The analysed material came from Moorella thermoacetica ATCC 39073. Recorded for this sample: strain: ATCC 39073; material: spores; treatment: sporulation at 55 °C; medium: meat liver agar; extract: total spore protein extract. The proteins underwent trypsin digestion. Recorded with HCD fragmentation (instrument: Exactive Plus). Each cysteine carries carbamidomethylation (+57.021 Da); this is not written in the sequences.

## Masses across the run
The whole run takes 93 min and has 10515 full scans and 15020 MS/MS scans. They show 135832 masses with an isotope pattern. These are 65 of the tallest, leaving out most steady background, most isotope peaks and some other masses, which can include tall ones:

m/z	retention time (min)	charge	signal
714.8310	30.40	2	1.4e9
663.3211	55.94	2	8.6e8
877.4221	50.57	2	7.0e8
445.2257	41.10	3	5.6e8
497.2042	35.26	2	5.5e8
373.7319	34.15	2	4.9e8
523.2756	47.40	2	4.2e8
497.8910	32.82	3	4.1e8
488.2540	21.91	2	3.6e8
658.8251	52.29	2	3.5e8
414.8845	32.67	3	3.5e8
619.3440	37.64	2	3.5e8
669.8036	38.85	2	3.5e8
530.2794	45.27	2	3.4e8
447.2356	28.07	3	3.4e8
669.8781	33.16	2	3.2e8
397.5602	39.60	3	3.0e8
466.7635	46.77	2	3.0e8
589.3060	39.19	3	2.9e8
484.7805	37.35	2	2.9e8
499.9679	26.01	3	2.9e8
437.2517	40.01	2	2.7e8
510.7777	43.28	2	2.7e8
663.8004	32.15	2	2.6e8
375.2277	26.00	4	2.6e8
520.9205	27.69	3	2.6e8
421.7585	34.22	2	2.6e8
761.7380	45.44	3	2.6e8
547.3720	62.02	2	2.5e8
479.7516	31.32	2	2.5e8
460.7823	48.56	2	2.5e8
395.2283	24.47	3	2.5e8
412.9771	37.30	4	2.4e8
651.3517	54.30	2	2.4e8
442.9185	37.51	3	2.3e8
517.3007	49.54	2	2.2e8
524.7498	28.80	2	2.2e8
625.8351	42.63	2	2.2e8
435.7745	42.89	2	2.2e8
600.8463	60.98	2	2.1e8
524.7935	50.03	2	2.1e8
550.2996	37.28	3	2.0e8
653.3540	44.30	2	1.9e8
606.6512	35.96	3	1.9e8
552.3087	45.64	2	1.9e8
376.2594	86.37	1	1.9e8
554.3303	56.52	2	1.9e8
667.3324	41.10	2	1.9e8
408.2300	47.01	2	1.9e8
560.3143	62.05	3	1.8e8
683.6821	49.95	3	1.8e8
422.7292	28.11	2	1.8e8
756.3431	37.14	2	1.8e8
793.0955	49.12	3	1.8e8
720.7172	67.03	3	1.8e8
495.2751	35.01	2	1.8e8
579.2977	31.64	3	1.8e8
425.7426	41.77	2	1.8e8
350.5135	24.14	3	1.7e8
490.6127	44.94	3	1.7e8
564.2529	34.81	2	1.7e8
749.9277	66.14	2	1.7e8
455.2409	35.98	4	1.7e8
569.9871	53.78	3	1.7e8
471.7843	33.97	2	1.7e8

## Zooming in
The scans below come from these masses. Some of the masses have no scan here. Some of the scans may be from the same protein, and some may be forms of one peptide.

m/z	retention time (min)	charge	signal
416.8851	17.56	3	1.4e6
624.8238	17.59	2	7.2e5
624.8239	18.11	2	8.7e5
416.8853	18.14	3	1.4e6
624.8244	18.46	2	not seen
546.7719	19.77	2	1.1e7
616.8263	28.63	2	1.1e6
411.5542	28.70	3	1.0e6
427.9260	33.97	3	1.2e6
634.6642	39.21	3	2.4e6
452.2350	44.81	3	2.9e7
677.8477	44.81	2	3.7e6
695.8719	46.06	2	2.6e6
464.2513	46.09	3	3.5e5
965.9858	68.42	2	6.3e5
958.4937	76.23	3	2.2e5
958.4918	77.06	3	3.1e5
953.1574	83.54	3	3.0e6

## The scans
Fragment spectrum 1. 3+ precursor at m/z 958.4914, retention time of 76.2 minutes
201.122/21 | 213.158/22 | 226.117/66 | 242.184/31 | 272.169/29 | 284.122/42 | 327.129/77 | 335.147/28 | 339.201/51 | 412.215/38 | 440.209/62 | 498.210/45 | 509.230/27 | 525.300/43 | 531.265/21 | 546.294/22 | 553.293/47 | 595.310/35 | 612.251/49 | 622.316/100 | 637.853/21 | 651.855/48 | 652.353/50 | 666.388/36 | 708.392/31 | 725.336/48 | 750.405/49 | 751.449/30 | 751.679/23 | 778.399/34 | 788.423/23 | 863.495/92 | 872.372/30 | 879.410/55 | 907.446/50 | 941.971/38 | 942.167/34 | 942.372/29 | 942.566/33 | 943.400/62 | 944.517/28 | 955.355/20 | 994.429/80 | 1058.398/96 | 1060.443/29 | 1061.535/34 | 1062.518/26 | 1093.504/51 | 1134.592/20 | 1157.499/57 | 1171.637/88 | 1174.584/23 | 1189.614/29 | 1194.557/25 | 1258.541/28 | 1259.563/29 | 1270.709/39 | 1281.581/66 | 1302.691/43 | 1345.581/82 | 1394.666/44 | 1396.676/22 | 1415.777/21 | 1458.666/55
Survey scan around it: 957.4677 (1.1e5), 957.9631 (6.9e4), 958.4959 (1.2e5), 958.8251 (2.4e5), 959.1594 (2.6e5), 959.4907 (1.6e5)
Candidate: LKPADPQIPDNIILSTVDAM[Oxidation]LNYCR 0.99
From: NADH-quinone oxidoreductase subunit B (nuoB, Q2RJU6)
What each peak is: 242.184 b2 | 284.122 PAD internal | 327.129 PDN internal | 335.147 y2 | 339.201 PQI internal | 412.215 KPAD internal | 440.209 IPDN internal | 498.210 y3 | 509.230 PADPQ internal | 525.300 b5 | 553.293 PDNII internal | 595.310 b11++ | 612.251 y4 | 622.316 PADPQI internal | 651.855 b12++ | 652.353 b12++ isotope | 708.392 b13++ | 725.336 y5 | 750.405 b7 | 863.495 b8 | 872.372 y6 | 879.410 y7-CH4SO | 943.400 y7 | 994.429 y8-CH4SO | 1062.518 y18++ | 1093.504 y9-CH4SO | 1157.499 y9 | 1189.614 b11 | 1258.541 y10 | 1281.581 y11-CH4SO | 1302.691 b12 | 1345.581 y11 | 1394.666 y12-CH4SO | 1415.777 b13 | 1458.666 y12
Likely interfering peptide: ALAYDLVLNGVELGGGSIR, 2+, precursor 959.03. Ions: 546.294 y6 | 788.423 y8 | 1171.637 y12 | 1270.709 y13

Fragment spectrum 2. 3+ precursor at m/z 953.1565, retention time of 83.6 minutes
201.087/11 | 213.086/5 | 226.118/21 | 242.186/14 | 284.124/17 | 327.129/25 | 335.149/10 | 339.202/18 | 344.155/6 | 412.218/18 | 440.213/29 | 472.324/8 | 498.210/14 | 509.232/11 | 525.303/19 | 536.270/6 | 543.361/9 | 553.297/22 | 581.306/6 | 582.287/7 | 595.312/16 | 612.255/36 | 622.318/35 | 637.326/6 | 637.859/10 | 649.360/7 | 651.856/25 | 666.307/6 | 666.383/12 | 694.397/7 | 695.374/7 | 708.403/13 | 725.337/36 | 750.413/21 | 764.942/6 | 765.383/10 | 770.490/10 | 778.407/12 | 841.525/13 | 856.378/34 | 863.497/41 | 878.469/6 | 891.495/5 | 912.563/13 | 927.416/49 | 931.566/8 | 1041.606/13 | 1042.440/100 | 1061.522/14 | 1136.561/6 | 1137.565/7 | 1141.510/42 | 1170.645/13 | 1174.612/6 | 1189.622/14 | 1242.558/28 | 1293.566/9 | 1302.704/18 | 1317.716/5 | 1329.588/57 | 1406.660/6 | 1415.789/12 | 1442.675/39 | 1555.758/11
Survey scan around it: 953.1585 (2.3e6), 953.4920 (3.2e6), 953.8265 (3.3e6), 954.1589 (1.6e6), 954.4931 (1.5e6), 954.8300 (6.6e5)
Compared with scan 1, this peptide measures about 16.00 Da lighter. The peaks in common include that scan's b12, b12++, b13, b13++, y2, y3, y4 and y5. Shifted by that mass: scan 1's y6 to 856.378, y7 to 927.416, y9 to 1141.510, y10 to 1242.558, y11 to 1329.588.
Candidate: LKPADPQIPDNIILSTVDAMLNYCR 0.99
From: NADH-quinone oxidoreductase subunit B (nuoB, Q2RJU6)
What each peak is: 213.086 DP internal | 226.118 PQ internal | 242.186 b2 | 284.124 PAD internal | 327.129 PDN internal | 335.149 y2 | 339.202 PQI internal | 412.218 KPAD internal | 440.213 IPDN internal | 498.210 y3 | 509.232 PADPQ internal | 525.303 b5 | 553.297 PDNII internal | 595.312 b11++ | 612.255 y4 | 622.318 PADPQI internal | 651.856 b12++ | 666.383 PDNIIL internal | 708.403 b13++ | 725.337 y5 | 750.413 b7 | 764.942 b14++ | 856.378 y6 | 863.497 b8 | 927.416 y7 | 1042.440 y8 | 1141.510 y9 | 1189.622 b11 | 1242.558 y10 | 1302.704 b12 | 1329.588 y11 | 1415.789 b13 | 1442.675 y12 | 1555.758 y13

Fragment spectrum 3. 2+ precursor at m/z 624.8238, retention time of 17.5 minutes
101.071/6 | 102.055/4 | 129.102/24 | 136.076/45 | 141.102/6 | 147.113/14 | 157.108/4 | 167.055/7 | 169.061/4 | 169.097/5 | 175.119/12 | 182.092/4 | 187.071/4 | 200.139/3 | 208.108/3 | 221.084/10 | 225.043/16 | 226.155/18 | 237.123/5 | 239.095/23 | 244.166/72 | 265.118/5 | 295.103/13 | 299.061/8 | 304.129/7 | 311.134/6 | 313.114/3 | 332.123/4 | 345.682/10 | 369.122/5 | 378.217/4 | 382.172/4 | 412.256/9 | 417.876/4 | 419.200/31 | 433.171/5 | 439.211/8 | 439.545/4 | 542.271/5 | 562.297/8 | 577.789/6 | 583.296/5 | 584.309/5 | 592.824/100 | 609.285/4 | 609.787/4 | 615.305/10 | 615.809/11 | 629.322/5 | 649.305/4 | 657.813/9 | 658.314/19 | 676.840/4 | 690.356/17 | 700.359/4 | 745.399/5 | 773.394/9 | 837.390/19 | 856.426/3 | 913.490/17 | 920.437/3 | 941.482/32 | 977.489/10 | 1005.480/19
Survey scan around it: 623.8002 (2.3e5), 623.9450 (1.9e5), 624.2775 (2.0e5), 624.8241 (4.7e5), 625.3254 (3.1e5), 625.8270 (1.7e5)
Candidate: RLYEQM[Oxidation]PAPK 0.99
From: NADH-quinone oxidoreductase subunit B (nuoB, Q2RJU6)
What each peak is: 101.071 immonium Q | 102.055 immonium E | 129.102 y1-H2O | 136.076 immonium Y | 147.113 y1 | 226.155 y2-H2O | 244.166 y2 | 345.682 b5++ | 412.256 y4 | 419.200 b6++ | 562.297 b4 | 592.824 parent-CH4SO++ | 690.356 b5 | 773.394 b6-CH4SO | 837.390 b6 | 941.482 b8-CH4SO | 977.489 a8 | 1005.480 b8

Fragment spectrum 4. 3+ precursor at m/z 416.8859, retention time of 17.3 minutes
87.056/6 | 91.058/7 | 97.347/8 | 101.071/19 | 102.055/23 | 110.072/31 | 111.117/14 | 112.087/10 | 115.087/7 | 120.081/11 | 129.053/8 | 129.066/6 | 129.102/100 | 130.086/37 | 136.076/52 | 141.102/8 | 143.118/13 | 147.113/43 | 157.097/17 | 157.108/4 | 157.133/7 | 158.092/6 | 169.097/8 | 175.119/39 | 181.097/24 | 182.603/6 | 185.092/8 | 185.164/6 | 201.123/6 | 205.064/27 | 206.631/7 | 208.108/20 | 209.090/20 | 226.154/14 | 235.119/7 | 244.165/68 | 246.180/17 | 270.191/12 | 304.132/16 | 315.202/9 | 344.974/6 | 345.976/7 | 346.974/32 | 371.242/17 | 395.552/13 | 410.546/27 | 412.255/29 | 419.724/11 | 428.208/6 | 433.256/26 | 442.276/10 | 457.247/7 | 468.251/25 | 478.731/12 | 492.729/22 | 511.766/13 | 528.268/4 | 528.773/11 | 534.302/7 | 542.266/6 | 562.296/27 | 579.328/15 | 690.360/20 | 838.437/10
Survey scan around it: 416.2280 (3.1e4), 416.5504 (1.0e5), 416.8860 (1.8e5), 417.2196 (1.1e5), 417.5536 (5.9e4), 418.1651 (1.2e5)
The same neutral mass as scan 3, at another charge and at about the same time. The peaks in common include scan 3's b4, b5, y1, y2 and y4.
Candidate: RLYEQM[Oxidation]PAPK 0.99
From: NADH-quinone oxidoreductase subunit B (nuoB, Q2RJU6)
What each peak is: 101.071 immonium Q | 102.055 immonium E | 112.087 immonium R-NH3 | 129.102 y1-H2O | 130.086 y1-NH3 | 136.076 immonium Y | 147.113 y1 | 206.631 y4++ | 226.154 y2-H2O | 244.165 y2 | 270.191 b2 | 315.202 y3 | 395.552 parent-CH4SO+++ | 412.255 y4 | 433.256 b3 | 534.302 a4 | 542.266 y5-NH3 | 562.296 b4 | 690.360 b5

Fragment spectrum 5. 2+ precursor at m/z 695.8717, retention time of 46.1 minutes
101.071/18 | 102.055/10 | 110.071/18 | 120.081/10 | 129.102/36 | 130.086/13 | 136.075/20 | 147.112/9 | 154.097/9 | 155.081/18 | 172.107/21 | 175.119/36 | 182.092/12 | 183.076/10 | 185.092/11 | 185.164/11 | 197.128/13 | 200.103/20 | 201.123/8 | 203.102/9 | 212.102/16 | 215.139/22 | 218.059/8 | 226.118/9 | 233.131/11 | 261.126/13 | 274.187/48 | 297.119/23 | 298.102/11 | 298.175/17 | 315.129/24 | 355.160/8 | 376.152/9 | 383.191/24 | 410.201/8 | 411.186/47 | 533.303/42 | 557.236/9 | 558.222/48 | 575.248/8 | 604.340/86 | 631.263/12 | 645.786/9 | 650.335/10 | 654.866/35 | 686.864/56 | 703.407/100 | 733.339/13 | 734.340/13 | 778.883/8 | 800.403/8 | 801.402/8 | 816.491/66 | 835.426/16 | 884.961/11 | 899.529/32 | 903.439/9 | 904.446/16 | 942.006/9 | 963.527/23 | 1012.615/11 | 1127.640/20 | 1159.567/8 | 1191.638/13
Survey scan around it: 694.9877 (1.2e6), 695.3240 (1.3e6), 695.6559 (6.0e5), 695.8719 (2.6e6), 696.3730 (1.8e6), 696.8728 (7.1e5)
Candidate: QADLM[Oxidation]IVAGTVTR 0.99
From: NADH-quinone oxidoreductase subunit B (nuoB, Q2RJU6)
What each peak is: 101.071 a1 | 172.107 a2 | 175.119 y1 | 182.092 b2-H2O | 183.076 b2-NH3 | 200.103 b2 | 201.123 TV internal | 233.131 LM[Oxidation]-CO internal | 261.126 LM[Oxidation] internal | 297.119 b3-H2O | 298.102 b3-NH3 | 315.129 b3 | 376.152 DLM[Oxidation] internal | 410.201 b4-H2O | 411.186 b4-NH3 | 533.303 y5 | 557.236 b5-H2O | 558.222 b5-NH3 | 575.248 b5 | 604.340 y6 | 686.864 parent-H2O++ | 703.407 y7 | 816.491 y8 | 899.529 y9-CH4SO | 963.527 y9 | 1012.615 y10-CH4SO | 1127.640 y11-CH4SO | 1191.638 y11

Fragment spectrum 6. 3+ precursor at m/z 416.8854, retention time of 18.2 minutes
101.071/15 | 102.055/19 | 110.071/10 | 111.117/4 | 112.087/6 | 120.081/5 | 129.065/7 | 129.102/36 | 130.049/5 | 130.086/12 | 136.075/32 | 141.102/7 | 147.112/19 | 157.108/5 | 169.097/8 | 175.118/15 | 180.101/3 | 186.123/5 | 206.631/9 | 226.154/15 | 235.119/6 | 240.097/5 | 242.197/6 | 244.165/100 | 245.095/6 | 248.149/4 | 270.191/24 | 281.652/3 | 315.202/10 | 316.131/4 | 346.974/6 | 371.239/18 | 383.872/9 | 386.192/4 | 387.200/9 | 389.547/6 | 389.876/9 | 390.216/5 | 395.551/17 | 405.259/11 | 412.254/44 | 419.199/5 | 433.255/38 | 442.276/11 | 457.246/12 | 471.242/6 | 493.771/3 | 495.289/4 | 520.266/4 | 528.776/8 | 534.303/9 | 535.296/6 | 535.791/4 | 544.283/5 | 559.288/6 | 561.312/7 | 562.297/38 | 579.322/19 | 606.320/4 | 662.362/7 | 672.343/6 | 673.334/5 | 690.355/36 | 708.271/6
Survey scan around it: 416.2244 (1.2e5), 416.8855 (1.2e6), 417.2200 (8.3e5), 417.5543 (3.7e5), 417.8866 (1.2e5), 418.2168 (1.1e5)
The same neutral mass as scan 3, in a different charge state. The peaks in common include scan 3's b4, b5, b6++, y1, y2 and y4.
Candidate: RLYEQM[Oxidation]PAPK 0.99
From: NADH-quinone oxidoreductase subunit B (nuoB, Q2RJU6)
What each peak is: 101.071 immonium Q | 102.055 immonium E | 112.087 immonium R-NH3 | 129.102 y1-H2O | 130.086 y1-NH3 | 136.075 immonium Y | 141.102 PA-CO internal | 147.112 y1 | 169.097 PA internal | 206.631 y4++ | 226.154 y2-H2O | 242.197 a2 | 244.165 y2 | 245.095 M[Oxidation]P internal | 270.191 b2 | 281.652 b4++ | 315.202 y3 | 316.131 M[Oxidation]PA internal | 395.551 parent-CH4SO+++ | 405.259 a3 | 412.254 y4 | 419.199 b6++ | 433.255 b3 | 495.289 y5-CH4SO | 534.303 a4 | 544.283 b4-H2O | 559.288 y5 | 562.297 b4 | 662.362 a5 | 672.343 b5-H2O | 673.334 b5-NH3 | 690.355 b5

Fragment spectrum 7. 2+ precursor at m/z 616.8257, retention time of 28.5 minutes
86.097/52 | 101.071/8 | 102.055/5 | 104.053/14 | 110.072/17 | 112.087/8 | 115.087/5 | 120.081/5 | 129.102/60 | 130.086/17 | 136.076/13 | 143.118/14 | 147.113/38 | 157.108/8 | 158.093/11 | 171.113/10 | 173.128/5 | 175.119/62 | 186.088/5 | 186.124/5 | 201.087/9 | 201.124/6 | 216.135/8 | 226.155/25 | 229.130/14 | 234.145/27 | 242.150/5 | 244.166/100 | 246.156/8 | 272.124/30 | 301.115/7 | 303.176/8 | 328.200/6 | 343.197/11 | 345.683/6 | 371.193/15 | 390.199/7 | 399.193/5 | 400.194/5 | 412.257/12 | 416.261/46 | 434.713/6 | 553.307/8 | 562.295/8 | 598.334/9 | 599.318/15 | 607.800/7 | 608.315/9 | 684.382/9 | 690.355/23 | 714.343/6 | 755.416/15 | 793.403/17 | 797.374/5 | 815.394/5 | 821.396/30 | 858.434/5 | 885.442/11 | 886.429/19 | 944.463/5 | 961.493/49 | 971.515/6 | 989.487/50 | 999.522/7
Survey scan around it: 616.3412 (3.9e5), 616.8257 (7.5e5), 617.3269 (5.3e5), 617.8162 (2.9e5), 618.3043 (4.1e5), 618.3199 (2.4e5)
Compared with scan 3, this peptide measures about 16.00 Da lighter. Recurring here: that scan's b4, b5, b5++, y1, y2 and y4. Moved by the same mass: that scan's b6 to 821.396, b8 to 989.487.
Candidate: RLYEQMPAPK 0.99
From: NADH-quinone oxidoreductase subunit B (nuoB, Q2RJU6)
What each peak is: 86.097 immonium L/I | 101.071 immonium Q | 102.055 immonium E | 104.053 immonium M | 112.087 immonium R-NH3 | 129.102 y1-H2O | 130.086 y1-NH3 | 136.076 immonium Y | 147.113 y1 | 226.155 y2-H2O | 244.166 y2 | 345.683 b5++ | 412.257 y4 | 562.295 b4 | 608.315 parent-NH3++ | 690.355 b5 | 793.403 a6 | 821.396 b6 | 961.493 a8 | 989.487 b8

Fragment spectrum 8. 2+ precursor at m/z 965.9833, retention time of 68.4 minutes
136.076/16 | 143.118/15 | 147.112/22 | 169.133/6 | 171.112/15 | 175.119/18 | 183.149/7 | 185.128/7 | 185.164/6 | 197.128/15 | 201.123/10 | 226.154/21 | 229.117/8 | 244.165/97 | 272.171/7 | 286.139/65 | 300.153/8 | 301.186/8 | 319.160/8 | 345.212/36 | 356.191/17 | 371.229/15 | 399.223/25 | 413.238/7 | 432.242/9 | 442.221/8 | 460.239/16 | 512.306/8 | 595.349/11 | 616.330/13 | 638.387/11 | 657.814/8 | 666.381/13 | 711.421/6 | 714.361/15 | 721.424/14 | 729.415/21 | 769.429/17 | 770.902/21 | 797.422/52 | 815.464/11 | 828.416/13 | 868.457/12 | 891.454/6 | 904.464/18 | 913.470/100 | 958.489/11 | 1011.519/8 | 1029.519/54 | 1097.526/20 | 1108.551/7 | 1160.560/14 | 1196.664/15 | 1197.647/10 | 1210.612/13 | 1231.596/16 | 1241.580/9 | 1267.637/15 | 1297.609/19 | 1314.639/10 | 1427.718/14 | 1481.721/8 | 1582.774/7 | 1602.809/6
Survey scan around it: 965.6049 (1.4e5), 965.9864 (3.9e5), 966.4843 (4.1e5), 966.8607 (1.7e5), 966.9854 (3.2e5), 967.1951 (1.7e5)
Candidate: unknown

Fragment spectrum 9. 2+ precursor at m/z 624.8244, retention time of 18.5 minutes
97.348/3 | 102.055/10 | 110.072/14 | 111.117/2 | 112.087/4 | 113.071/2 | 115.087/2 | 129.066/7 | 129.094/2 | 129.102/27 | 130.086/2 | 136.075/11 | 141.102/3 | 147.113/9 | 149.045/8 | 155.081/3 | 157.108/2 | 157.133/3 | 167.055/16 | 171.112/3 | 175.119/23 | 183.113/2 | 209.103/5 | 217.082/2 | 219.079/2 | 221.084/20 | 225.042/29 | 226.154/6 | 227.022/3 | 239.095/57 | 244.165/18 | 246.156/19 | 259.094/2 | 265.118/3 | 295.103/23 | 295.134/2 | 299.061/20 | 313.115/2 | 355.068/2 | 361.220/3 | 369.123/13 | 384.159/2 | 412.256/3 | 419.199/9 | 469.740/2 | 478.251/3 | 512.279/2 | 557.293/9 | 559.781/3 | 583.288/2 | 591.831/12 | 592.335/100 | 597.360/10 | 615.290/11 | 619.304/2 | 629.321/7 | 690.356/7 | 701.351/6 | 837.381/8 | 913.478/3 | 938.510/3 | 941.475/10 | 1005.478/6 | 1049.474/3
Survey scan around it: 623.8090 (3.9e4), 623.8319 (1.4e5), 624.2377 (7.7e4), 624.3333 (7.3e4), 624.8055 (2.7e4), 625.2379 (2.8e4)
The same neutral mass as scan 6, in a different charge state and at about the same time. The peaks in common include scan 6's b5, b6++, y1, y2 and y4.
Candidate: RLYEQM[Oxidation]PAPK 0.90
From: NADH-quinone oxidoreductase subunit B (nuoB, Q2RJU6)
What each peak is: 102.055 immonium E | 112.087 immonium R-NH3 | 129.102 y1-H2O | 130.086 y1-NH3 | 136.075 immonium Y | 147.113 y1 | 226.154 y2-H2O | 244.165 y2 | 412.256 y4 | 419.199 b6++ | 690.356 b5 | 1005.478 b8

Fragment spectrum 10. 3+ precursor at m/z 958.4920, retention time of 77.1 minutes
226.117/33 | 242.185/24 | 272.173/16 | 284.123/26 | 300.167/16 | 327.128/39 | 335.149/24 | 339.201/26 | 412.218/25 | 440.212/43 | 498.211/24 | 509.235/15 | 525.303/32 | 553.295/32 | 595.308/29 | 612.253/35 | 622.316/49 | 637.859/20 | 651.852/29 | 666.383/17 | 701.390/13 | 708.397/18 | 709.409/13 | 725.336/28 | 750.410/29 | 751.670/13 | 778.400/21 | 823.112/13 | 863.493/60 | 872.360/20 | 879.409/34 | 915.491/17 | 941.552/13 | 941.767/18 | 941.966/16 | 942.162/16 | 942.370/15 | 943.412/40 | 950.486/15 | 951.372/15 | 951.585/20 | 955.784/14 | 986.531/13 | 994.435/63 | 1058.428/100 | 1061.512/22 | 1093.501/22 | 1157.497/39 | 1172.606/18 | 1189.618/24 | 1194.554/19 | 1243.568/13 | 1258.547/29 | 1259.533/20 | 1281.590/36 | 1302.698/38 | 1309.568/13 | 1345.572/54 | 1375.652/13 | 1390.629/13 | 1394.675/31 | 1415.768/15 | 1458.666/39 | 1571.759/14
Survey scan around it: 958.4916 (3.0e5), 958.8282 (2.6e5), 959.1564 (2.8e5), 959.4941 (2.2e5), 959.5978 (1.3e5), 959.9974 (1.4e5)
Same precursor as scan 1. Shared peaks include scan 1's y4, y5, y6, y7, y9, y10, y11 and y12.
Candidate: LKPADPQIPDNIILSTVDAM[Oxidation]LNYCR 0.99
From: NADH-quinone oxidoreductase subunit B (nuoB, Q2RJU6)
What each peak is: 226.117 PQ internal | 242.185 b2 | 284.123 PAD internal | 327.128 PDN internal | 335.149 y2 | 339.201 PQI internal | 412.218 KPAD internal | 440.212 IPDN internal | 498.211 y3 | 509.235 PADPQ internal | 525.303 b5 | 553.295 PDNII internal | 595.308 b11++ | 612.253 y4 | 622.316 PADPQI internal | 651.852 b12++ | 666.383 PDNIIL internal | 708.397 b13++ | 725.336 y5 | 750.410 b7 | 863.493 b8 | 872.360 y6 | 879.409 y7-CH4SO | 943.412 y7 | 994.435 y8-CH4SO | 1058.428 y8 | 1093.501 y9-CH4SO | 1157.497 y9 | 1172.606 b11-NH3 | 1189.618 b11 | 1194.554 y10-CH4SO | 1258.547 y10 | 1281.590 y11-CH4SO | 1302.698 b12 | 1345.572 y11 | 1415.768 b13 | 1458.666 y12 | 1571.759 y13

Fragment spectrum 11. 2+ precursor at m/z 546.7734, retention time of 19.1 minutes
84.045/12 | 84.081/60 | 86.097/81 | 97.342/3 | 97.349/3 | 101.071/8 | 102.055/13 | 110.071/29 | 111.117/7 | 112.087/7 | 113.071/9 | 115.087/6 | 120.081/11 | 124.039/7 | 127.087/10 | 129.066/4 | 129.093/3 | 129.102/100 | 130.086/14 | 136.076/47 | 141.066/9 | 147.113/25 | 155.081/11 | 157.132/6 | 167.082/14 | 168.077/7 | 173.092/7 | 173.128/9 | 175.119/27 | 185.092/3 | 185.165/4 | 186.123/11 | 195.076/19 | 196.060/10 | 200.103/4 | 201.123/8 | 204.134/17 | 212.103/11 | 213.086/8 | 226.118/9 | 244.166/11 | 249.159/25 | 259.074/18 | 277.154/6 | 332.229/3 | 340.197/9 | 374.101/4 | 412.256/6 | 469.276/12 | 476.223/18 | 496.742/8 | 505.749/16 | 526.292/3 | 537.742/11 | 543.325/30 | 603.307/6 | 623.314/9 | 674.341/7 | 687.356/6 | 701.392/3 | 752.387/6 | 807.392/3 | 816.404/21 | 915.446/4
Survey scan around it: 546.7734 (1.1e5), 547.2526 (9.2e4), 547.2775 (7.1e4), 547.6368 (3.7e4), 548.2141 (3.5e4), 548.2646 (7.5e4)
Compared with scan 3, the neutral mass is about 156.10 Da lighter. Shared peaks include that scan's y1, y2 and y4.
Candidate: LYEQM[Oxidation]PAPK 0.99
From: NADH-quinone oxidoreductase subunit B (nuoB, Q2RJU6)
What each peak is: 84.045 immonium E-H2O | 84.081 immonium K-NH3 | 86.097 immonium L/I | 101.071 immonium Q | 102.055 immonium E | 129.102 y1-H2O | 130.086 y1-NH3 | 136.076 immonium Y | 147.113 y1 | 244.166 y2 | 249.159 a2 | 277.154 b2 | 412.256 y4 | 687.356 y6 | 816.404 y7

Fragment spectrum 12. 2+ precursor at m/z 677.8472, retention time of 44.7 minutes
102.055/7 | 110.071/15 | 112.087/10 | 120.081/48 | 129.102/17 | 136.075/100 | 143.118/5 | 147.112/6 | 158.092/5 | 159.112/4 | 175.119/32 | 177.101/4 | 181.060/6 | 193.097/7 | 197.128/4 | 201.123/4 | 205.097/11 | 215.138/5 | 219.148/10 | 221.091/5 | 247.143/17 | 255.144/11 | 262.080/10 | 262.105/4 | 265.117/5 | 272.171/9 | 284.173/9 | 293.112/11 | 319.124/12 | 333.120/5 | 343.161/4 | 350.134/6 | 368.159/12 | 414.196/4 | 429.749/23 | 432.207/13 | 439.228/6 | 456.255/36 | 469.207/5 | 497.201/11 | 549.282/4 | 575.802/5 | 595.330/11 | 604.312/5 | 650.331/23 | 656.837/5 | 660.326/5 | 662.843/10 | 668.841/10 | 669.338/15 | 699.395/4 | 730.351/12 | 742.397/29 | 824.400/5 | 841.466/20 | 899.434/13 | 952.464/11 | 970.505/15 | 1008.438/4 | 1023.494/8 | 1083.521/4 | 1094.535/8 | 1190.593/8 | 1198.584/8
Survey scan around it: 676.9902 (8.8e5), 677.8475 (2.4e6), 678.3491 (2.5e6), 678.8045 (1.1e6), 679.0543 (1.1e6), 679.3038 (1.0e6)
Candidate: FGYEVFRPSPR 0.99
From: NADH-quinone oxidoreductase subunit B (nuoB, Q2RJU6)
What each peak is: 102.055 immonium E | 112.087 immonium R-NH3 | 120.081 immonium F | 136.075 immonium Y | 158.092 y1-NH3 | 175.119 y1 | 177.101 a2 | 193.097 GY-CO internal | 205.097 b2 | 219.148 VF-CO internal | 221.091 GY internal | 247.143 VF internal | 255.144 y2-NH3 | 265.117 YE-CO internal | 272.171 y2 | 293.112 YE internal | 350.134 GYE internal | 368.159 b3 | 429.749 y7++ | 439.228 y4-NH3 | 456.255 y4 | 469.207 a4 | 497.201 b4 | 575.802 y9++ | 595.330 y5-NH3 | 604.312 y10++ | 668.841 parent-H2O++ | 669.338 parent-NH3++ | 742.397 y6-NH3 | 841.466 y7-NH3 | 899.434 b7 | 970.505 y8-NH3 | 1083.521 b9 | 1190.593 y10-NH3

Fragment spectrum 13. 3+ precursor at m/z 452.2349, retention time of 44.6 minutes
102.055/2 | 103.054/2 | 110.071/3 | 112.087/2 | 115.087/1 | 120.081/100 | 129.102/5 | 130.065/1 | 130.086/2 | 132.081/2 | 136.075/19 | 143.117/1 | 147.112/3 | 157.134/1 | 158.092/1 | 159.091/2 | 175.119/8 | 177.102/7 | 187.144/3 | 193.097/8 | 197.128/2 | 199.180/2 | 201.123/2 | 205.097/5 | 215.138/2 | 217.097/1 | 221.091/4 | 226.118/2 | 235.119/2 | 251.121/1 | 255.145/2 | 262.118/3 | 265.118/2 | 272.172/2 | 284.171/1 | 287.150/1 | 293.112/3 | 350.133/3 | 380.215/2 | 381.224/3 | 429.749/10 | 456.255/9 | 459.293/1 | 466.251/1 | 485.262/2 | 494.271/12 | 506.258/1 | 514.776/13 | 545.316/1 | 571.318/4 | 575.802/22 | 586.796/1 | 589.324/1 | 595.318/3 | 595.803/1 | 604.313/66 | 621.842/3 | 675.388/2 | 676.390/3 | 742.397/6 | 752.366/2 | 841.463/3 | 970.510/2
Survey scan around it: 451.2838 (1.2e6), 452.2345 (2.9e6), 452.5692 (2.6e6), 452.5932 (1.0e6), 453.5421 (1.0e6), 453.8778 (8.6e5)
Same neutral mass as scan 12, at another charge and at about the same time. The peaks in common include that scan's b2, y1, y2, y4, y7++, y9++ and y10++.
Candidate: FGYEVFRPSPR 0.99
From: NADH-quinone oxidoreductase subunit B (nuoB, Q2RJU6)
What each peak is: 102.055 immonium E | 112.087 immonium R-NH3 | 120.081 immonium F | 136.075 immonium Y | 158.092 y1-NH3 | 175.119 y1 | 177.102 a2 | 193.097 GY-CO internal | 205.097 b2 | 221.091 GY internal | 255.145 y2-NH3 | 265.118 YE-CO internal | 272.172 y2 | 293.112 YE internal | 350.133 GYE internal | 380.215 y6++ | 429.749 y7++ | 456.255 y4 | 485.262 y8-H2O++ | 494.271 y8++ | 575.802 y9++ | 595.803 y10-NH3++ | 604.313 y10++ | 742.397 y6-NH3 | 841.463 y7-NH3 | 970.510 y8-NH3

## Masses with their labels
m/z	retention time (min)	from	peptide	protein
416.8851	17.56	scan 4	RLYEQM[Oxidation]PAPK	nuoB
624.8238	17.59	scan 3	RLYEQM[Oxidation]PAPK	nuoB
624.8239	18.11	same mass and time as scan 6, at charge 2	RLYEQM[Oxidation]PAPK	nuoB
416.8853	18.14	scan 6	RLYEQM[Oxidation]PAPK	nuoB
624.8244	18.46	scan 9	RLYEQM[Oxidation]PAPK	nuoB
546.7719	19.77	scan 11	LYEQM[Oxidation]PAPK	nuoB
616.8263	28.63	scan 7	RLYEQMPAPK	nuoB
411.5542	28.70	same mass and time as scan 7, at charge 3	RLYEQMPAPK	nuoB
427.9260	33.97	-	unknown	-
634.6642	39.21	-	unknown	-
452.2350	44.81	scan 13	FGYEVFRPSPR	nuoB
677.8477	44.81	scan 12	FGYEVFRPSPR	nuoB
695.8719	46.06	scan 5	QADLM[Oxidation]IVAGTVTR	nuoB
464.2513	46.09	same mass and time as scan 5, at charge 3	QADLM[Oxidation]IVAGTVTR	nuoB
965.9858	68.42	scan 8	unknown	-
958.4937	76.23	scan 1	LKPADPQIPDNIILSTVDAM[Oxidation]LNYCR	nuoB
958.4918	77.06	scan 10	LKPADPQIPDNIILSTVDAM[Oxidation]LNYCR	nuoB
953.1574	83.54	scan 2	LKPADPQIPDNIILSTVDAMLNYCR	nuoB

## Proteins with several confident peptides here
- Scans 1, 2, 3, 4, 5, 6, 7, 9, 10, 11, 12 and 13: 5 peptides of NADH-quinone oxidoreductase subunit B (nuoB, Q2RJU6). These scans cover residues 6-30, 61-84 and 92-101 of its 166 residues.